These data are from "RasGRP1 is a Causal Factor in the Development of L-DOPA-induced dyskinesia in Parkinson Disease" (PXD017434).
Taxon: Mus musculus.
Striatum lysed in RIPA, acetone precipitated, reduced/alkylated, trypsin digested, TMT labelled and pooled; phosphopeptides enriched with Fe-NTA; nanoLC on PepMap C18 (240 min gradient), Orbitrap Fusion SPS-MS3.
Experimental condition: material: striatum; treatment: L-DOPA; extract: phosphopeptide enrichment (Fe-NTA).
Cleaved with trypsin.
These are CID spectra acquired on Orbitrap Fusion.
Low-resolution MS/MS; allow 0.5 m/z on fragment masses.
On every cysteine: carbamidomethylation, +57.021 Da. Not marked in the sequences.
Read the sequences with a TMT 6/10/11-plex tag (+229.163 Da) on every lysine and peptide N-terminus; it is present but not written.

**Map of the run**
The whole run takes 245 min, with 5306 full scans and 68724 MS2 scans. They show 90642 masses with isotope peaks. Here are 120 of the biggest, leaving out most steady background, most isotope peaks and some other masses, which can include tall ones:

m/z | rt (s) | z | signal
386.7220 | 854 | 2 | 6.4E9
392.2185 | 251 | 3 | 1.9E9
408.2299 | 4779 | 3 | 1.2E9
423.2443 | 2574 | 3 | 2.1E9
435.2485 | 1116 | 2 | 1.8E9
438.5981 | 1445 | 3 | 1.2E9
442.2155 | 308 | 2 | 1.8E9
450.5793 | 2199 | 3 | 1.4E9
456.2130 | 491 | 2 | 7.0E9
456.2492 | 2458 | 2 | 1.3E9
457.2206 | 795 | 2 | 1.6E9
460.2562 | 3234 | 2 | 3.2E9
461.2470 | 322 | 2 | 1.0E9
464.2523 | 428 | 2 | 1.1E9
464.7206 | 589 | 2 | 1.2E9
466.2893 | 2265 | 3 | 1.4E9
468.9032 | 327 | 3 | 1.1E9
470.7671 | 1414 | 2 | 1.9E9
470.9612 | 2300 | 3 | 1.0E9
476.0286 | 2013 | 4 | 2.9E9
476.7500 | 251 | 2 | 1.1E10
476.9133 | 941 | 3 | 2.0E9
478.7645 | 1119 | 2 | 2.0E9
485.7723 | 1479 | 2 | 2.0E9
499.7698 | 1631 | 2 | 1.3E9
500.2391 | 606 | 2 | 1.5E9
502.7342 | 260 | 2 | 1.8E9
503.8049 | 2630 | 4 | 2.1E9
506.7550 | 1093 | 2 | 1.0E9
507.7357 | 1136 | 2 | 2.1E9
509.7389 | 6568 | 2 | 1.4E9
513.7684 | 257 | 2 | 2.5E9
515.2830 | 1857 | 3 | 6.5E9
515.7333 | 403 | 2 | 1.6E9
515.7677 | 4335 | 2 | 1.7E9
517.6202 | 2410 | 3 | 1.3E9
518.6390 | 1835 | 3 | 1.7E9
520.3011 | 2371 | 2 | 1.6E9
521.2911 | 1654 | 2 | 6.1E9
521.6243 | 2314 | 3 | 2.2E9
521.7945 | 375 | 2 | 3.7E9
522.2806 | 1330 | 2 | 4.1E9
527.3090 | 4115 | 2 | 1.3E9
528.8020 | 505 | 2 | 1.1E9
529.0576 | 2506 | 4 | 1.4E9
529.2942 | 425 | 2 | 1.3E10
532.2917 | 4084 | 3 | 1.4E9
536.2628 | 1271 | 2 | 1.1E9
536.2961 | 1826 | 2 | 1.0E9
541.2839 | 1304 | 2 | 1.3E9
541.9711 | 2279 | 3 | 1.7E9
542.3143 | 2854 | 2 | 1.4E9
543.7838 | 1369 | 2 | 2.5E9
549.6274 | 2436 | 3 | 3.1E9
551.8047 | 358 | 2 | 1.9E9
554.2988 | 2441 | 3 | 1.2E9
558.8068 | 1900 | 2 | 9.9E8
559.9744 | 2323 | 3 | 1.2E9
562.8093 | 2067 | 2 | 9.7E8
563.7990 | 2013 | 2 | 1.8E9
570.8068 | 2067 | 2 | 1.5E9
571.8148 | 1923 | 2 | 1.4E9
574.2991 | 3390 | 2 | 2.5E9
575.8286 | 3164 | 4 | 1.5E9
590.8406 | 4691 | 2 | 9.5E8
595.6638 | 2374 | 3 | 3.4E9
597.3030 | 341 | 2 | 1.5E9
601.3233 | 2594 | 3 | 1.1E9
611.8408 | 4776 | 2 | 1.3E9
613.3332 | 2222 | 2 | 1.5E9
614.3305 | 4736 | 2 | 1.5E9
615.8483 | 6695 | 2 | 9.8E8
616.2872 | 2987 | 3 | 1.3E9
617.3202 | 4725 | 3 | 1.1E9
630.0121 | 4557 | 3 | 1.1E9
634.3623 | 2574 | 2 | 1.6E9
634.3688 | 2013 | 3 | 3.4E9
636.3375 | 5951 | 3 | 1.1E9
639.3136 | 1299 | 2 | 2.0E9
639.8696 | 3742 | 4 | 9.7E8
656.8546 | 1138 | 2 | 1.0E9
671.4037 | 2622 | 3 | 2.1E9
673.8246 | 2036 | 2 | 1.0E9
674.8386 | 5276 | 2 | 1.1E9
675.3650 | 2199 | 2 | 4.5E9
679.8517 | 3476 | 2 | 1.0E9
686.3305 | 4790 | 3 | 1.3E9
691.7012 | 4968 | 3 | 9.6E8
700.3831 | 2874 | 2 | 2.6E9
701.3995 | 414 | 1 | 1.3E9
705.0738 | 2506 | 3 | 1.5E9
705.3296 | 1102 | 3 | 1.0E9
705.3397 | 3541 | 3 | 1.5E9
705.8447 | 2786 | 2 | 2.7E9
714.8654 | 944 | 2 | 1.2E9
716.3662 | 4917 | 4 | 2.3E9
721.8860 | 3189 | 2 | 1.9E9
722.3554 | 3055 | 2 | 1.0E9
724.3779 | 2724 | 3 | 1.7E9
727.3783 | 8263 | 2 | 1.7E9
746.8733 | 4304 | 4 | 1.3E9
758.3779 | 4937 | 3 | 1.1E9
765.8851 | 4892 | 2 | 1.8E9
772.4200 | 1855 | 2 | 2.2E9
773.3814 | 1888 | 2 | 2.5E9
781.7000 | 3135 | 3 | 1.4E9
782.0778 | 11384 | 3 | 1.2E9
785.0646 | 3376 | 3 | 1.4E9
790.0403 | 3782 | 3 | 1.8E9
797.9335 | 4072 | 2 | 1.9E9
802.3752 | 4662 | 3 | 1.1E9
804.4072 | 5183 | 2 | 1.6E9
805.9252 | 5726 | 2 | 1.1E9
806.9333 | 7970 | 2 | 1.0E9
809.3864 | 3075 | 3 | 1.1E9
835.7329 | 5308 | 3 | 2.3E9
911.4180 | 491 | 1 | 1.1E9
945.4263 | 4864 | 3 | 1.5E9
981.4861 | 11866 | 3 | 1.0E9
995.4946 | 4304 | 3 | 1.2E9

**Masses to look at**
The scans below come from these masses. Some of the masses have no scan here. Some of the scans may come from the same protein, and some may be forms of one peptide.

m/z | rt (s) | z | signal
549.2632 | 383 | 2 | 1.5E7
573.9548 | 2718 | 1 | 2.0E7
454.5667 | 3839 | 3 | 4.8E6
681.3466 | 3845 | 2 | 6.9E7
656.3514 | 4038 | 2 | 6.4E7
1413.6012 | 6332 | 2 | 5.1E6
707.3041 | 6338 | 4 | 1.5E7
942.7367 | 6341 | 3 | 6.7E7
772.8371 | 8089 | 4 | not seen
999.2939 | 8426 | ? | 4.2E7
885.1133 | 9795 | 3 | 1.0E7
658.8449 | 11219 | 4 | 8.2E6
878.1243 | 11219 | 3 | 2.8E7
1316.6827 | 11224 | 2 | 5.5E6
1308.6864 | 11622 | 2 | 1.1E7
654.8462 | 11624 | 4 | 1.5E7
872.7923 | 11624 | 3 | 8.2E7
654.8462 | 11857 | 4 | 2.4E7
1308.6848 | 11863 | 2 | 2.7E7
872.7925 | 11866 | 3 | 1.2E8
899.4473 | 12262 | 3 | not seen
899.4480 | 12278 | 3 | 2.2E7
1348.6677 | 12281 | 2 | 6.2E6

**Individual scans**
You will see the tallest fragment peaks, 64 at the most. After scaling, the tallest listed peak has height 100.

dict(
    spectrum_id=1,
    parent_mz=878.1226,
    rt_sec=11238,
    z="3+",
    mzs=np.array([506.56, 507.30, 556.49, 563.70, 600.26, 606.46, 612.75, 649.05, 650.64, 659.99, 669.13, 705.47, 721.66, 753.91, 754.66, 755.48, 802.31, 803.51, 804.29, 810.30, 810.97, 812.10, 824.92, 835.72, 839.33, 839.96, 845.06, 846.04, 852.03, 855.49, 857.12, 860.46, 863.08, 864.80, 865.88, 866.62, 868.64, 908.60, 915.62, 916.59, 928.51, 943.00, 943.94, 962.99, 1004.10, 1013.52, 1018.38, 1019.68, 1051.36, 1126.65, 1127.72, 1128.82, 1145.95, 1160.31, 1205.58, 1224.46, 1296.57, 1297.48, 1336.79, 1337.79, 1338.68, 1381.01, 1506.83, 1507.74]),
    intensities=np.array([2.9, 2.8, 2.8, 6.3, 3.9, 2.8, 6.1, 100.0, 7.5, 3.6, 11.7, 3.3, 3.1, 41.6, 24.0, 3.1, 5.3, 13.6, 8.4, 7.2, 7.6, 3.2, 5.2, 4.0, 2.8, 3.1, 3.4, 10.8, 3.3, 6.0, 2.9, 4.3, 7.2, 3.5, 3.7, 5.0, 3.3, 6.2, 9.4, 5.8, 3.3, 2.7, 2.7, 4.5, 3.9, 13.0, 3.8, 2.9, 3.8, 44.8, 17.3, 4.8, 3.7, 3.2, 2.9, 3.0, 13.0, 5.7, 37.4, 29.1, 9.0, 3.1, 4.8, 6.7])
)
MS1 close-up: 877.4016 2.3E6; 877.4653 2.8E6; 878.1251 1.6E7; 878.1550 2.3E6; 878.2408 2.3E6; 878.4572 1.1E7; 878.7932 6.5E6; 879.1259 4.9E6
First choice: M[Oxidation]ESPIPILPLPT[Phospho]PDAETEK
Confidence: 98%
Marked peaks: 606.46 = y3; 649.05 = y9^2; 669.13 = b10^2; 753.91 = y11^2; 803.51 = b5; 866.62 = y14-H3PO4^2; 915.62 = y14^2; 1013.52 = b7; 1126.65 = b8; 1127.72 = b8 iso1; 1296.57 = y9; 1297.48 = y9 iso1; 1336.79 = b10; 1337.79 = b10 iso1; 1506.83 = y11

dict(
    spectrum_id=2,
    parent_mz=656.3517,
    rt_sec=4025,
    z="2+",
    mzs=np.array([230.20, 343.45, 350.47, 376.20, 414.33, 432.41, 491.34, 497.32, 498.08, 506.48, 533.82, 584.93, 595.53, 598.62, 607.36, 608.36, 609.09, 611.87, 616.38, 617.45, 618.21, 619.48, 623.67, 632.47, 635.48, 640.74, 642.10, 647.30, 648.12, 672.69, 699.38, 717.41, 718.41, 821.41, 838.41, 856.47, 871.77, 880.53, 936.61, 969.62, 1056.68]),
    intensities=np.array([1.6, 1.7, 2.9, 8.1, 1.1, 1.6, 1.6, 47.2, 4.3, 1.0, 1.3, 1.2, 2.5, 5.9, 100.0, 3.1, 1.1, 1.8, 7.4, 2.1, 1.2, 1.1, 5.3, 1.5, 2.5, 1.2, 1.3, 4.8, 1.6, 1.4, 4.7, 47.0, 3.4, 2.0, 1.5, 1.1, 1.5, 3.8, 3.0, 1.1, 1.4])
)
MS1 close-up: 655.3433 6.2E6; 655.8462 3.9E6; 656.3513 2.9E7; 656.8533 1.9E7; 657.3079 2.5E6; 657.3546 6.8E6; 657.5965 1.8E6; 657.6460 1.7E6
First choice: LAT[Phospho]PEDK
Confidence: 98%
Marked peaks: 350.47 = y4-H2O^2; 376.20 = y1; 497.32 = b3-H3PO4; 595.53 = b3; 607.36 = parent-H3PO4^2; 647.30 = parent-H2O^2; 699.38 = y4-H2O; 717.41 = y4; 718.41 = y4 iso1; 838.41 = b6-H3PO4; 880.53 = y5-H2O; 936.61 = b6

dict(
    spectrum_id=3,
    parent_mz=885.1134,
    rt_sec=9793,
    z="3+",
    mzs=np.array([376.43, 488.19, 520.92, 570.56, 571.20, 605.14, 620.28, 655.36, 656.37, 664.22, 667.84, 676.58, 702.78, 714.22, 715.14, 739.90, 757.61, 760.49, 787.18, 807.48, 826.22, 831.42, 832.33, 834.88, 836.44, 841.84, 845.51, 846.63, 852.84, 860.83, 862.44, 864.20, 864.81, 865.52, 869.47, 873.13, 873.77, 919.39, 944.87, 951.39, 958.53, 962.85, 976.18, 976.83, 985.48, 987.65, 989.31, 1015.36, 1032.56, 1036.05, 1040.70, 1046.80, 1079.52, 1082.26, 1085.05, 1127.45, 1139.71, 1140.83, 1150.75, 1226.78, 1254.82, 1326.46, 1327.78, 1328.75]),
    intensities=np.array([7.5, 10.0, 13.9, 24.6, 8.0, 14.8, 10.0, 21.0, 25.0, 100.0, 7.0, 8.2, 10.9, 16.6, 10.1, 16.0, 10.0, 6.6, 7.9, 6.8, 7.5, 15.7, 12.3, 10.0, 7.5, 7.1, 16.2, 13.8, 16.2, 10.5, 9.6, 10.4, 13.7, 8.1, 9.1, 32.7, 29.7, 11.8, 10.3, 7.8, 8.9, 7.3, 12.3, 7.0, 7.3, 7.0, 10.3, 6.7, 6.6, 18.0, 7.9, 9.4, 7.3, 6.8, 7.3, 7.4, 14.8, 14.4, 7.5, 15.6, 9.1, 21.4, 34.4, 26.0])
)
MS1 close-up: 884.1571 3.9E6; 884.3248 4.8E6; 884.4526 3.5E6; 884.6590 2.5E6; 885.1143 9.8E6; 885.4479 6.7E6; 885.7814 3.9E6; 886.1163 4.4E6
First choice: LGSLTPEIVSTPSS[Phospho]PEEEDK
Confidence: 75%
Alternatives: LGSLTPEIVSTPS[Phospho]SPEEEDK [15%]; LGSLTPEIVST[Phospho]PSSPEEEDK [5%]
Marked peaks for the first candidate: 376.43 = y1; 605.14 = b10-H2O^2; 620.28 = y3; 664.22 = b11^2 or y9^2; 714.22 = y10^2; 807.48 = y12^2; 852.84 = parent-H3PO4^3; 864.20 = y13^2; 958.53 = y6-NH3; 976.83 = y15^2; 1040.70 = b8; 1082.26 = b18^2; 1127.45 = y18^2; 1139.71 = b9 or b19^2; 1226.78 = b10; 1326.46 = y9; 1327.78 = b11; 1328.75 = b11 iso1

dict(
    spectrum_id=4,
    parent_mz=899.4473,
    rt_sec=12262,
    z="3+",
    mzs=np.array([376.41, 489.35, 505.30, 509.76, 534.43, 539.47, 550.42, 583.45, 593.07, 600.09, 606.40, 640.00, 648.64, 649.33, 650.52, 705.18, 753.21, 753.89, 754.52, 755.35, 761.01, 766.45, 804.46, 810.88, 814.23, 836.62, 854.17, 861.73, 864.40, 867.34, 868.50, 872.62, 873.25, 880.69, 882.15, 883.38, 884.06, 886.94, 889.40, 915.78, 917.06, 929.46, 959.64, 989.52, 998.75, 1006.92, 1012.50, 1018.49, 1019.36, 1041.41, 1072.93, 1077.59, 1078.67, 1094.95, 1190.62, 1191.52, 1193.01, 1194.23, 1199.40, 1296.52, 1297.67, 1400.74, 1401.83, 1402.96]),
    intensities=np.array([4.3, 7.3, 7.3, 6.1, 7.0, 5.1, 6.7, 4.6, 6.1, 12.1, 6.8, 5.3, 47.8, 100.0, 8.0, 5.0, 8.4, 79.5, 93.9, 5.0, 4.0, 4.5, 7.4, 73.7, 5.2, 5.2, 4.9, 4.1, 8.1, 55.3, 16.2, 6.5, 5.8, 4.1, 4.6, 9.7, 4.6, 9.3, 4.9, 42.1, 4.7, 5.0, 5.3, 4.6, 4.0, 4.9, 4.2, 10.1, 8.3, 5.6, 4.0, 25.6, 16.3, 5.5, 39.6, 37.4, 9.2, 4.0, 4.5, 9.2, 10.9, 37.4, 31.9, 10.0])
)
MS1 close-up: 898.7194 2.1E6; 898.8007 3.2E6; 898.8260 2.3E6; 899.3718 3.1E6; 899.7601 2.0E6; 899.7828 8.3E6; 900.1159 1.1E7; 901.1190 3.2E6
Against scan 1, this peptide measures about 63.97 Da heavier. Shared peaks include that scan's y3, y9, y9^2, y11^2 and y14^2. Moved by the same mass: scan 1's b7 to 1077.59, b8 to 1190.62, b10 to 1400.74.
First choice: MES[Phospho]PIPILPLPT[Phospho]PDAETEK
Confidence: 95%
Marked peaks: 376.41 = y1; 505.30 = y2; 509.76 = y7^2; 600.09 = y9-H3PO4^2 or y8^2; 606.40 = y3; 648.64 = y9^2; 753.89 = y11^2; 810.88 = y12^2; 915.78 = y14^2; 1018.49 = y7; 1019.36 = y7 iso1; 1077.59 = b7; 1078.67 = b7 iso1; 1190.62 = b8; 1191.52 = b8 iso1; 1199.40 = y8; 1296.52 = y9; 1400.74 = b10; 1401.83 = b10 iso1

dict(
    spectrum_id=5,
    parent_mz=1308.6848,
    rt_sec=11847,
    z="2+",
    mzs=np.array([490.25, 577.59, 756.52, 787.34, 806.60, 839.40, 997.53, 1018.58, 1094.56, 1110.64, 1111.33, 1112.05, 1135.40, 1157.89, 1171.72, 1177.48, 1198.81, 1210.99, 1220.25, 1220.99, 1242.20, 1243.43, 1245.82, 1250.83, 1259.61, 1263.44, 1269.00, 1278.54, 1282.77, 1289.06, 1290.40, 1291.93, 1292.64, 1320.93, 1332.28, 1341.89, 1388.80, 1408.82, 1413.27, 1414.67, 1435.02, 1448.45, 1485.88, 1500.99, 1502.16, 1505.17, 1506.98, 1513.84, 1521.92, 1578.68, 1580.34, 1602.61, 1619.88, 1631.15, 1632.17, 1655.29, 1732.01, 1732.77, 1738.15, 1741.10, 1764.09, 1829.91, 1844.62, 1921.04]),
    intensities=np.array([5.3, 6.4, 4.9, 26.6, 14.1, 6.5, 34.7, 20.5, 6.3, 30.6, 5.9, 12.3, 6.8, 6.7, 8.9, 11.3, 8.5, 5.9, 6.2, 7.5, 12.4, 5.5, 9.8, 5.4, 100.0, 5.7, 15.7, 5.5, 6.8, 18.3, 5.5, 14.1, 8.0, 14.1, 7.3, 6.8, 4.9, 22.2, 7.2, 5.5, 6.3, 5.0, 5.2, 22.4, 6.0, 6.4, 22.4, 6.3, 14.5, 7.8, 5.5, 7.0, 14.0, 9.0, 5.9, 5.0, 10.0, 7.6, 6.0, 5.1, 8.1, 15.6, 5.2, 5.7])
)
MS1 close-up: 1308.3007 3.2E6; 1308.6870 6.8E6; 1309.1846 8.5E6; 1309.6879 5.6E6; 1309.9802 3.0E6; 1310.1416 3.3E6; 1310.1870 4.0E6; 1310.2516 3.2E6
Compared with scan 4, the neutral mass is about 79.97 Da lighter. The peaks in common include scan 4's y7. Moved by the same mass: that scan's b7 to 997.53, b8 to 1110.64, b10 to 1320.93.
First choice: MESPIPILPLPT[Phospho]PDAETEK
Confidence: 99%
Marked peaks: 490.25 = b2; 787.34 = b5; 806.60 = y5; 997.53 = b7; 1018.58 = y7; 1110.64 = b8; 1198.81 = y9-H3PO4; 1259.61 = parent-H3PO4^2; 1278.54 = y9-H2O; 1320.93 = b10; 1408.82 = y11-H3PO4; 1500.99 = b12-H3PO4; 1502.16 = b12-H3PO4 iso1; 1506.98 = y11; 1521.92 = y12-H3PO4; 1619.88 = y12; 1732.01 = y14-H3PO4; 1829.91 = y14

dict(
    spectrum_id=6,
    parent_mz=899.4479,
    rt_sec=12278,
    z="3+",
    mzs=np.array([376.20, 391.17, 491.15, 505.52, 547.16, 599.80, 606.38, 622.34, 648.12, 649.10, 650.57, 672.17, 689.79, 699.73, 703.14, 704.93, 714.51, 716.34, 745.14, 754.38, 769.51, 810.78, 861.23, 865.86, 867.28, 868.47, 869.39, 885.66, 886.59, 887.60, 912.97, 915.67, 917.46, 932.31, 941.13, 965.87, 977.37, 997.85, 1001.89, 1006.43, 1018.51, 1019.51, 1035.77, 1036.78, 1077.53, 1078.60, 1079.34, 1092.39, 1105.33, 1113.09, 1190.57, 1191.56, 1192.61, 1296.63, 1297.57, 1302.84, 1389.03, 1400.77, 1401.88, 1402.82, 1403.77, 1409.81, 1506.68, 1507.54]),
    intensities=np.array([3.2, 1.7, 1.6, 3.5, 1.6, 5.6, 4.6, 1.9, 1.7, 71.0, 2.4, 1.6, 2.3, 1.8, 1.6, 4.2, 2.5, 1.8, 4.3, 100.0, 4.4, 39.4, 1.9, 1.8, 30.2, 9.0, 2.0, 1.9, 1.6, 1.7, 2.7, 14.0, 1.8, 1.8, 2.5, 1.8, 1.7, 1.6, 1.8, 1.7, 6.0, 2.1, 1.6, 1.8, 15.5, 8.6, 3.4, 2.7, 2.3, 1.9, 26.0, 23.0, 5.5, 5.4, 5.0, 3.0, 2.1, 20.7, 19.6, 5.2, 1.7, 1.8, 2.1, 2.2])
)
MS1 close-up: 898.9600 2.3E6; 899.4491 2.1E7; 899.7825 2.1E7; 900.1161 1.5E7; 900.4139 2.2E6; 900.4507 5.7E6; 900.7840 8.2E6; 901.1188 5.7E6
The same precursor as scan 4 and at about the same time. The peaks in common include scan 4's b10, y1, y3, y7, y9, y9^2, y12^2 and y14^2.
First choice: MES[Phospho]PIPILPLPT[Phospho]PDAETEK
Confidence: 95%
Marked peaks: 376.20 = y1; 599.80 = y9-H3PO4^2; 606.38 = y3; 649.10 = y9^2; 704.93 = y11-H3PO4^2; 769.51 = b5-H3PO4; 810.78 = y12^2; 915.67 = y14^2; 1018.51 = y7; 1019.51 = y7 iso1; 1077.53 = b7; 1078.60 = b7 iso1; 1190.57 = b8; 1191.56 = b8 iso1; 1296.63 = y9; 1297.57 = y9 iso1; 1302.84 = b10-H3PO4; 1400.77 = b10; 1401.88 = b10 iso1; 1506.68 = y11; 1507.54 = y11 iso1

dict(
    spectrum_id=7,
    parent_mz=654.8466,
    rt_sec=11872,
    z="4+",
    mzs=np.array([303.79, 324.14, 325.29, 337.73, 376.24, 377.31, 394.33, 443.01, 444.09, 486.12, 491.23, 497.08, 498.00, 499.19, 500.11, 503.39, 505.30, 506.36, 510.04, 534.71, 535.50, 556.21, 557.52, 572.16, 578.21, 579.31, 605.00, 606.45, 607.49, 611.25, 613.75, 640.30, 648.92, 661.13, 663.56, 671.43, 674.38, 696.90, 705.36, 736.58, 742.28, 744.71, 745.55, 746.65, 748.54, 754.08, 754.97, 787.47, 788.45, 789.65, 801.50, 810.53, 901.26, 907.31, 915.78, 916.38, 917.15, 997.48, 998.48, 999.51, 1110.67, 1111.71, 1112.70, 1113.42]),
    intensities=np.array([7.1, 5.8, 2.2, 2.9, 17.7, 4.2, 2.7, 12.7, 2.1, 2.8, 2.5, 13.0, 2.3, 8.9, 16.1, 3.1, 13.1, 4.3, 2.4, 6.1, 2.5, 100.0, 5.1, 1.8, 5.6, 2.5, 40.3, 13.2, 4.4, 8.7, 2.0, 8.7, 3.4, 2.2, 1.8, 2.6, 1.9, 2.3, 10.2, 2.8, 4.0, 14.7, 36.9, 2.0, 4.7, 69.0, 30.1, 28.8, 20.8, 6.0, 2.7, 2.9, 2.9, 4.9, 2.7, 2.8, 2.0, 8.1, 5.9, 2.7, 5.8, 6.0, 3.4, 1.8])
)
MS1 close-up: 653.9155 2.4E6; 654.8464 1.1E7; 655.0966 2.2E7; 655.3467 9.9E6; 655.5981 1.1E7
The same neutral mass as scan 5, in a different charge state and at about the same time. The peaks in common include that scan's b5, b7 and b8.
First choice: MESPIPILPLPT[Phospho]PDAETEK
Confidence: 95%
Marked peaks: 303.79 = y3^2; 376.24 = y1; 377.31 = y1 iso1; 443.01 = b6^2; 505.30 = y2; 506.36 = y2 iso1; 606.45 = y3; 607.49 = y3 iso1; 648.92 = y9^2; 674.38 = b4; 705.36 = y10^2; 754.08 = y11^2; 787.47 = b5; 810.53 = y12^2; 997.48 = b7; 998.48 = b7 iso1; 1110.67 = b8

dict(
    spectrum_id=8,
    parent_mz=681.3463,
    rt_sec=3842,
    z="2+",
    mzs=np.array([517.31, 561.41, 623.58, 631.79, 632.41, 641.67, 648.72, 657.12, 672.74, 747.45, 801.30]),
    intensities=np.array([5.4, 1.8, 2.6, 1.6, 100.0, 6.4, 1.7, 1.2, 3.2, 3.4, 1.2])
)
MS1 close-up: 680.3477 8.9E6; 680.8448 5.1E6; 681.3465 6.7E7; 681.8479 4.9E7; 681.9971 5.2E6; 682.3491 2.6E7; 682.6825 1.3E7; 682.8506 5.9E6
First choice: AFS[Phospho]GEGQK
Confidence: 90%
Marked peaks: 517.31 = b3-H3PO4; 561.41 = y3; 632.41 = parent-H3PO4^2; 747.45 = y5

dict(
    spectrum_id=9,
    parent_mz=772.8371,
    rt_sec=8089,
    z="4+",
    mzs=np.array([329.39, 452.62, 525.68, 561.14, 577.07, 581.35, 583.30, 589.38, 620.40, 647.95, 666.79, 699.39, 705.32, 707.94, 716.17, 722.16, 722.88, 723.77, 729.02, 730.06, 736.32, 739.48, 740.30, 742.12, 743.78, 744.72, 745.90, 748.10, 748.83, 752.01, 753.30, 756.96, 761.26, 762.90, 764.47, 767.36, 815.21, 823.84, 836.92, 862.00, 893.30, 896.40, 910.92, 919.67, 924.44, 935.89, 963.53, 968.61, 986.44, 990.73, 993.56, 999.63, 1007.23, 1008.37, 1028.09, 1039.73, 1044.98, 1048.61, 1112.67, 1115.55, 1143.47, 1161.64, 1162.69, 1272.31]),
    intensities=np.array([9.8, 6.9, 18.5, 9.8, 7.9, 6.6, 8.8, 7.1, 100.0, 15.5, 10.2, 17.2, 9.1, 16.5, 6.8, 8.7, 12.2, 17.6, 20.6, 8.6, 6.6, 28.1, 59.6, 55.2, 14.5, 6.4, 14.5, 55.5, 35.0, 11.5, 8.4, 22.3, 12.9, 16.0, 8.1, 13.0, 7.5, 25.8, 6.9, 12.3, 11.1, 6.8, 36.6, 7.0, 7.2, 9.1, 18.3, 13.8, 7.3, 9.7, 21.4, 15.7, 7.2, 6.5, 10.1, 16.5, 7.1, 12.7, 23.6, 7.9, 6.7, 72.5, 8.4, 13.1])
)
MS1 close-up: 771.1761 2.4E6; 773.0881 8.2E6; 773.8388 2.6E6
First choice: VYQFPECDS[Phospho]DEDEDFKQQDR
Confidence: 99%
Marked peaks: 329.39 = b1; 583.30 = y7^2; 620.40 = b3; 647.95 = y8^2; 699.39 = y14^3; 705.32 = y9^2; 739.48 = a4; 742.12 = y16-H3PO4^3 or y15^3; 748.10 = parent-H3PO4^4; 767.36 = b4; 823.84 = y17^3; 862.00 = y12-H3PO4^2; 910.92 = y12^2; 919.67 = y13-H3PO4^2; 968.61 = y13^2; 993.56 = b6; 999.63 = y14-H3PO4^2; 1048.61 = y14^2; 1112.67 = y16-H3PO4^2 or y15^2; 1161.64 = y16^2; 1272.31 = b16^2

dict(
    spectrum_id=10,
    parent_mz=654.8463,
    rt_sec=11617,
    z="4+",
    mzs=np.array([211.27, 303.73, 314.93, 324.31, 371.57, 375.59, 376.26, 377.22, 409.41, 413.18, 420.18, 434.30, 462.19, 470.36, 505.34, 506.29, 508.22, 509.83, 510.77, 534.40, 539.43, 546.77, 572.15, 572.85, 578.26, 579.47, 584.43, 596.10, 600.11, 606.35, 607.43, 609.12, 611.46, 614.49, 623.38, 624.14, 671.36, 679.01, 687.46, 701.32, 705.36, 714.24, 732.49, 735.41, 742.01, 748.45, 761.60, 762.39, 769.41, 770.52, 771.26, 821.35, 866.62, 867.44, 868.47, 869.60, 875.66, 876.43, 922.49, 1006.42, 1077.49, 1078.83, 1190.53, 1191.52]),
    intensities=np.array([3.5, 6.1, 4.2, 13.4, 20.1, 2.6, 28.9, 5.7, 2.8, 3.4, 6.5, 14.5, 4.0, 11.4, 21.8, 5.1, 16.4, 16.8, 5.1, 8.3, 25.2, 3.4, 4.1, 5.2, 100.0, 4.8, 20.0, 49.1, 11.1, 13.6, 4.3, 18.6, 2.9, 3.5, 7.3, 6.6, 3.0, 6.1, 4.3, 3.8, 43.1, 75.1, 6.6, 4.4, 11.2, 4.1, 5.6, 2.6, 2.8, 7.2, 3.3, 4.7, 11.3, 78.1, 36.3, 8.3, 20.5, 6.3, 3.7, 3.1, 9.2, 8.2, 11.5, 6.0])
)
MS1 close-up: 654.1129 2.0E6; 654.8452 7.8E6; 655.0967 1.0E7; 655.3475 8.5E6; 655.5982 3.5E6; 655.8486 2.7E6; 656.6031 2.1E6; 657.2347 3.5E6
Same precursor as scan 7, but 4 min earlier. A modification may sit on another residue here, which would move the fragments between the two sites. The peaks in common include scan 7's y1, y2, y3 and y3^2.
First choice: MES[Phospho]PIPILPLPTPDAETEK
Confidence: 99%
Marked peaks: 303.73 = y3^2; 376.26 = y1; 377.22 = y1 iso1; 462.19 = a2; 505.34 = y2; 506.29 = y2 iso1; 509.83 = y7^2; 539.43 = b7^2; 606.35 = y3; 607.43 = y3 iso1; 609.12 = y9^2; 714.24 = y11^2; 735.41 = y4; 769.41 = b5-H3PO4; 770.52 = y12^2; 866.62 = y14-H2O^2; 867.44 = b5; 868.47 = b5 iso1; 875.66 = y14^2; 1077.49 = b7; 1190.53 = b8; 1191.52 = b8 iso1

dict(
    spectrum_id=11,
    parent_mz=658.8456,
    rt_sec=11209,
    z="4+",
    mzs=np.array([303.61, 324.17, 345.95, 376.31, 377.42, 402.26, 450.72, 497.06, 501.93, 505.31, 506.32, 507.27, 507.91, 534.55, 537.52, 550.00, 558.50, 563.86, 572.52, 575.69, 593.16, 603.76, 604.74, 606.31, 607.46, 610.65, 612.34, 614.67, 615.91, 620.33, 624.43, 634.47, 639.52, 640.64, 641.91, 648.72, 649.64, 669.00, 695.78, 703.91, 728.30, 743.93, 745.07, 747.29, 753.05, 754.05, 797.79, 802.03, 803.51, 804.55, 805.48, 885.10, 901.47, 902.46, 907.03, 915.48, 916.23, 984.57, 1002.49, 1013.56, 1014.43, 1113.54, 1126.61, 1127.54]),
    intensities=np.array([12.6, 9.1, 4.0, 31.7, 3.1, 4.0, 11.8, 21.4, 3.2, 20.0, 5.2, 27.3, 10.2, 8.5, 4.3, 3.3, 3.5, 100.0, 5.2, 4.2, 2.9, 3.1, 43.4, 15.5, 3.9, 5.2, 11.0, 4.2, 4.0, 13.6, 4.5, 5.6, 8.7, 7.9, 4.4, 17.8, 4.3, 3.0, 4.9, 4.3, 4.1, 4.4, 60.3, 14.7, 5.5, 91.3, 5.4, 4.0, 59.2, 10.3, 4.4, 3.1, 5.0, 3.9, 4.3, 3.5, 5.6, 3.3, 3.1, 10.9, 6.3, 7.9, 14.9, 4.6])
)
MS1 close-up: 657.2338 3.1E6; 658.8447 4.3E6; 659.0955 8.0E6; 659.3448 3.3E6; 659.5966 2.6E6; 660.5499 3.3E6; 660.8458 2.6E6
The same neutral mass as scan 1, at another charge and at about the same time. Recurring here: that scan's b5, b7, b8, b10^2, y3, y9^2, y11^2 and y14^2.
First choice: M[Oxidation]ESPIPILPLPT[Phospho]PDAETEK
Confidence: 98%
Marked peaks: 303.61 = y3^2; 376.31 = y1; 377.42 = y1 iso1; 450.72 = b6^2; 505.31 = y2; 507.27 = b7^2; 563.86 = b8^2; 606.31 = y3; 607.46 = y3 iso1; 612.34 = b9^2; 648.72 = y9^2; 669.00 = b10^2; 745.07 = y11-H2O^2; 754.05 = y11^2; 803.51 = b5; 804.55 = b5 iso1; 915.48 = y14^2; 1013.56 = b7; 1014.43 = b7 iso1; 1126.61 = b8; 1127.54 = b8 iso1

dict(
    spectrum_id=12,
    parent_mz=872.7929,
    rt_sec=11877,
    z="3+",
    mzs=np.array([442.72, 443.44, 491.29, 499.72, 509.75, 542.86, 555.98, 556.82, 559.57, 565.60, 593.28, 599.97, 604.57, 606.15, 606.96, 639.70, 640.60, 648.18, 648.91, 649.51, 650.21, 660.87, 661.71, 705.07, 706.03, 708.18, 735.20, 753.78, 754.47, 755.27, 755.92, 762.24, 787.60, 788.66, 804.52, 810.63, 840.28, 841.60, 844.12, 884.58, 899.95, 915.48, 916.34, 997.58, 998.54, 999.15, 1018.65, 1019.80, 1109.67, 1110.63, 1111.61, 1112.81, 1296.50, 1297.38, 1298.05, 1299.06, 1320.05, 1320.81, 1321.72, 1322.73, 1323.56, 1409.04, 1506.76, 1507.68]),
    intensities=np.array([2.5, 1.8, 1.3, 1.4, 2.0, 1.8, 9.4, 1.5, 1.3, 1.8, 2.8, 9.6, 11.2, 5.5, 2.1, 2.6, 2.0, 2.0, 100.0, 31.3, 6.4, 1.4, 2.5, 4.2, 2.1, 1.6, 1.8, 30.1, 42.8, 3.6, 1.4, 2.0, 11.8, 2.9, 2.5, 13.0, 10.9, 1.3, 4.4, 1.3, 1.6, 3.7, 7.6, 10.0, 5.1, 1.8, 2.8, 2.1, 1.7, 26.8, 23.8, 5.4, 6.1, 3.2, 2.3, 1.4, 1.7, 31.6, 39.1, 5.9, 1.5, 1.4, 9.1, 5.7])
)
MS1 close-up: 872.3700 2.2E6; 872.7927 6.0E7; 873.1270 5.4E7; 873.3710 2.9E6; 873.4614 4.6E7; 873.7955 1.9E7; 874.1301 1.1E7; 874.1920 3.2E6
Same neutral mass as scan 7, at another charge and at about the same time. Shared peaks include that scan's b5, b7, b8, y9^2, y11^2 and y12^2.
First choice: MESPIPILPLPT[Phospho]PDAETEK
Confidence: 99%
Marked peaks: 509.75 = y7^2; 555.98 = b8^2; 599.97 = y9-H3PO4^2; 604.57 = b9^2; 648.91 = y9^2; 705.07 = y11-H3PO4^2; 753.78 = y11^2; 787.60 = b5; 788.66 = b5 iso1; 810.63 = y12^2; 840.28 = parent-H3PO4^3; 915.48 = y14^2; 997.58 = b7; 998.54 = b7 iso1; 1018.65 = y7; 1019.80 = y7 iso1; 1110.63 = b8; 1111.61 = b8 iso1; 1296.50 = y9; 1297.38 = y9 iso1; 1320.81 = b10; 1506.76 = y11; 1507.68 = y11 iso1

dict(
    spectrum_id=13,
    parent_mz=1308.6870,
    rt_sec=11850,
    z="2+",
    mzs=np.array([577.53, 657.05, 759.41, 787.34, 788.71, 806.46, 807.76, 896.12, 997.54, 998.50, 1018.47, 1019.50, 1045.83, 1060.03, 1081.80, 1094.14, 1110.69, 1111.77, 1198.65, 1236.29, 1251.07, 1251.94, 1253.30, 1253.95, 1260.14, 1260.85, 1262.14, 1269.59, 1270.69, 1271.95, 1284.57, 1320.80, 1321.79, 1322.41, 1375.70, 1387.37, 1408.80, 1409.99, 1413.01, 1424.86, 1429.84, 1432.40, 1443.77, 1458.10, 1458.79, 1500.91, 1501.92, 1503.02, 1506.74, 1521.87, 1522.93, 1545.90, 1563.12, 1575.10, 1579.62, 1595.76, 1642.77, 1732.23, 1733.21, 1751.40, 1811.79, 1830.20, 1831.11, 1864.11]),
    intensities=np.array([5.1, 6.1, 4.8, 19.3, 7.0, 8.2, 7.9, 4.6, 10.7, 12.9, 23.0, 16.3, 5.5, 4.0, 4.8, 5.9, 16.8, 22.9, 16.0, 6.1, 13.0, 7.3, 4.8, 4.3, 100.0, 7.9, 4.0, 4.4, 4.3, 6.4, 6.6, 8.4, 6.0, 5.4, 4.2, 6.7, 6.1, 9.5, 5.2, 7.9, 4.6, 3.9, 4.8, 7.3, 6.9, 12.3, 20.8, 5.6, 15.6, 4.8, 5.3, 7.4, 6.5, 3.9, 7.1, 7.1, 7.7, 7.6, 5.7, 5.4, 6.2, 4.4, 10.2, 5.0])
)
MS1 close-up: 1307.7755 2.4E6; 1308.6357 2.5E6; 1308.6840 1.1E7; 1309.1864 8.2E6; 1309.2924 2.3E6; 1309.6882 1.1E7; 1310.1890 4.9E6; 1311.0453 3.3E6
Same neutral mass as scan 7, in a different charge state and at about the same time. The peaks in common include that scan's b5, b7 and b8.
First choice: MESPIPILPLPT[Phospho]PDAETEK
Confidence: 98%
Marked peaks: 759.41 = a5; 787.34 = b5; 806.46 = y5; 997.54 = b7; 1018.47 = y7; 1019.50 = y7 iso1; 1110.69 = b8; 1198.65 = y9-H3PO4; 1260.14 = parent-H3PO4^2; 1320.80 = b10; 1321.79 = b10 iso1; 1408.80 = y11-H3PO4; 1500.91 = b12-H3PO4; 1506.74 = y11; 1521.87 = y12-H3PO4; 1522.93 = y12-H3PO4 iso1

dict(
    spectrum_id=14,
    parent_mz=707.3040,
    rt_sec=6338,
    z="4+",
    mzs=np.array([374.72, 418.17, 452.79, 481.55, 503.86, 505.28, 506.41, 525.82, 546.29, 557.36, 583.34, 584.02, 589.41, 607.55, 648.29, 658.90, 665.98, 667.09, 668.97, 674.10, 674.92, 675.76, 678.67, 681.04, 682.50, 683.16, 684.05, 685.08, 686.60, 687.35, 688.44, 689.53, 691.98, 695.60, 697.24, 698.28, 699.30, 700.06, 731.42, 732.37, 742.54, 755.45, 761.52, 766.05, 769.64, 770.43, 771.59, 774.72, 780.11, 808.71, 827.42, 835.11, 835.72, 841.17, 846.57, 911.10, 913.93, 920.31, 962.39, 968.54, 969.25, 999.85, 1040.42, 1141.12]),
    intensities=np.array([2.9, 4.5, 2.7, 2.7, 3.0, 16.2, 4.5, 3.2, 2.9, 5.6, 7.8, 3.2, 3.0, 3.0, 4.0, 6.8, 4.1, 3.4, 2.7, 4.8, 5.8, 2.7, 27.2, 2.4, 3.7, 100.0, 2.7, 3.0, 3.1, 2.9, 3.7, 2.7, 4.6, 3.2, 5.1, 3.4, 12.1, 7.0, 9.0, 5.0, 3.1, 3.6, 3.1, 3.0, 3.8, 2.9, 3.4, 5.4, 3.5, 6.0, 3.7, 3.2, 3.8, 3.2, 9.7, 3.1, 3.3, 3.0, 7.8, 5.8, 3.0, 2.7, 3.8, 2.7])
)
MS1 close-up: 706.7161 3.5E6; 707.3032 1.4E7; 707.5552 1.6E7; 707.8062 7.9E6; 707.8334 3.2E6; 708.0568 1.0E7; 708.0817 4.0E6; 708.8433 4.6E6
Against scan 9, this peptide measures about 262.13 Da lighter. The peaks in common include that scan's y14^3. Shifted by that mass: scan 9's b4 to 505.28 (b2 here), b6 to 731.42 (b4 here).
First choice: QFPECDS[Phospho]DEDEDFKQQDR
Confidence: 99%
Marked peaks: 418.17 = y3; 505.28 = b2; 506.41 = b2 iso1; 546.29 = y4; 683.16 = parent-H3PO4^4; 699.30 = y14^3; 731.42 = b4; 732.37 = b4 iso1

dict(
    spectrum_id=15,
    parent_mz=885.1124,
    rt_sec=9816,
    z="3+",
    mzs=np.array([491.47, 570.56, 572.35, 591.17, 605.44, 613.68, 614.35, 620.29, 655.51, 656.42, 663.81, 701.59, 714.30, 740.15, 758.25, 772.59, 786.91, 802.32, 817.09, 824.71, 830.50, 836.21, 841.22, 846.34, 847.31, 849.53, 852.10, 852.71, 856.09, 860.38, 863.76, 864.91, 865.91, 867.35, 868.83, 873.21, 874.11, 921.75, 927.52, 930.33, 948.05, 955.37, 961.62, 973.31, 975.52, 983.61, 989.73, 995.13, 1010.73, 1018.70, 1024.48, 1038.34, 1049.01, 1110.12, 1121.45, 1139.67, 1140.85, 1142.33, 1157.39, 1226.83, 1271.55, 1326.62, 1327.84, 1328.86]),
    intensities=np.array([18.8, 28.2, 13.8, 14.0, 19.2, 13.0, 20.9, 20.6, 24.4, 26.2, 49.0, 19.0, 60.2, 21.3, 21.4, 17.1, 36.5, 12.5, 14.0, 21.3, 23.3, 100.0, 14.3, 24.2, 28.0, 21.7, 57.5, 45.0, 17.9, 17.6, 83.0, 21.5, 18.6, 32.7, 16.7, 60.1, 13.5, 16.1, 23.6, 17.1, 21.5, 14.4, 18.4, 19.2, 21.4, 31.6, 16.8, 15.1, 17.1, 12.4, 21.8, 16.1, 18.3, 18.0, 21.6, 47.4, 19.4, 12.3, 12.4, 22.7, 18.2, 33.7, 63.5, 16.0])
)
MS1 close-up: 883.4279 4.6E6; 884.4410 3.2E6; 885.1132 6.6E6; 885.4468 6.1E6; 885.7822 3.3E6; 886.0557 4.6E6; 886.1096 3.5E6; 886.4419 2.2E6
First choice: LGSLTPEIVSTPSS[Phospho]PEEEDK
Confidence: 85%
Alternatives: LGSLTPEIVSTPS[Phospho]SPEEEDK [5%]
Marked peaks for the first candidate: 491.47 = y2; 620.29 = y3; 701.59 = b5; 714.30 = y10^2; 852.10 = parent-H3PO4^3; 863.76 = y13^2; 927.52 = b7; 975.52 = y6; 1139.67 = b9 or b19^2; 1142.33 = y7; 1226.83 = b10; 1326.62 = y9; 1327.84 = b11; 1328.86 = b11 iso1

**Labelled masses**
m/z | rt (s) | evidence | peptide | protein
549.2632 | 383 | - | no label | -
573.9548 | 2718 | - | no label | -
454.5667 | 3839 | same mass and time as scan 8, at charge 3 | AFS[Phospho]GEGQK | Ubxn2b
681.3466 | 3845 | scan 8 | AFS[Phospho]GEGQK | Ubxn2b
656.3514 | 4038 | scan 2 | LAT[Phospho]PEDK | Septin5 (or a close relative)
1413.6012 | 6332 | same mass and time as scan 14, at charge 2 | QFPECDS[Phospho]DEDEDFKQQDR | Septin5
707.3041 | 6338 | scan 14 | QFPECDS[Phospho]DEDEDFKQQDR | Septin5
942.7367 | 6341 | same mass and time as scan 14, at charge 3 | QFPECDS[Phospho]DEDEDFKQQDR | Septin5
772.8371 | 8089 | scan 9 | VYQFPECDS[Phospho]DEDEDFKQQDR | Septin5
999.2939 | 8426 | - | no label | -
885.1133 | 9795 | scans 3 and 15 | LGSLTPEIVSTPSS[Phospho]PEEEDK (site uncertain) | Ubxn2b
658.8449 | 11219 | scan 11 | M[Oxidation]ESPIPILPLPT[Phospho]PDAETEK | Septin5
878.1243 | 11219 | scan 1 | M[Oxidation]ESPIPILPLPT[Phospho]PDAETEK | Septin5
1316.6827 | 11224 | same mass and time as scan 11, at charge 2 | M[Oxidation]ESPIPILPLPT[Phospho]PDAETEK | Septin5
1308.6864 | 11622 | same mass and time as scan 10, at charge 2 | MES[Phospho]PIPILPLPTPDAETEK | Septin5
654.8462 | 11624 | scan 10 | MES[Phospho]PIPILPLPTPDAETEK | Septin5
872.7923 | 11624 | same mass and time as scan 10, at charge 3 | MES[Phospho]PIPILPLPTPDAETEK | Septin5
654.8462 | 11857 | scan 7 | MESPIPILPLPT[Phospho]PDAETEK | Septin5
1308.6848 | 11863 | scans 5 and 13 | MESPIPILPLPT[Phospho]PDAETEK | Septin5
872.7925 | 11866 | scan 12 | MESPIPILPLPT[Phospho]PDAETEK | Septin5
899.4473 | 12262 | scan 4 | MES[Phospho]PIPILPLPT[Phospho]PDAETEK | Septin5
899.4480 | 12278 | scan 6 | MES[Phospho]PIPILPLPT[Phospho]PDAETEK | Septin5
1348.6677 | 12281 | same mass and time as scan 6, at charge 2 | MES[Phospho]PIPILPLPT[Phospho]PDAETEK | Septin5

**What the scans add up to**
- Scans 1, 2, 4, 5, 6, 7, 9, 10, 11, 12, 13 and 14: 4 peptides of Septin-5 (Septin5, Q9Z2Q6). These scans cover residues 11-17, 217-236 and 325-343 of its 369 residues. 1 of the peptides could also come from a close relative.
- Scans 3, 8 and 15: 2 peptides of UBX domain-containing protein 2B (Ubxn2b, Q0KL01). These scans cover residues 214-241 of its 331 residues.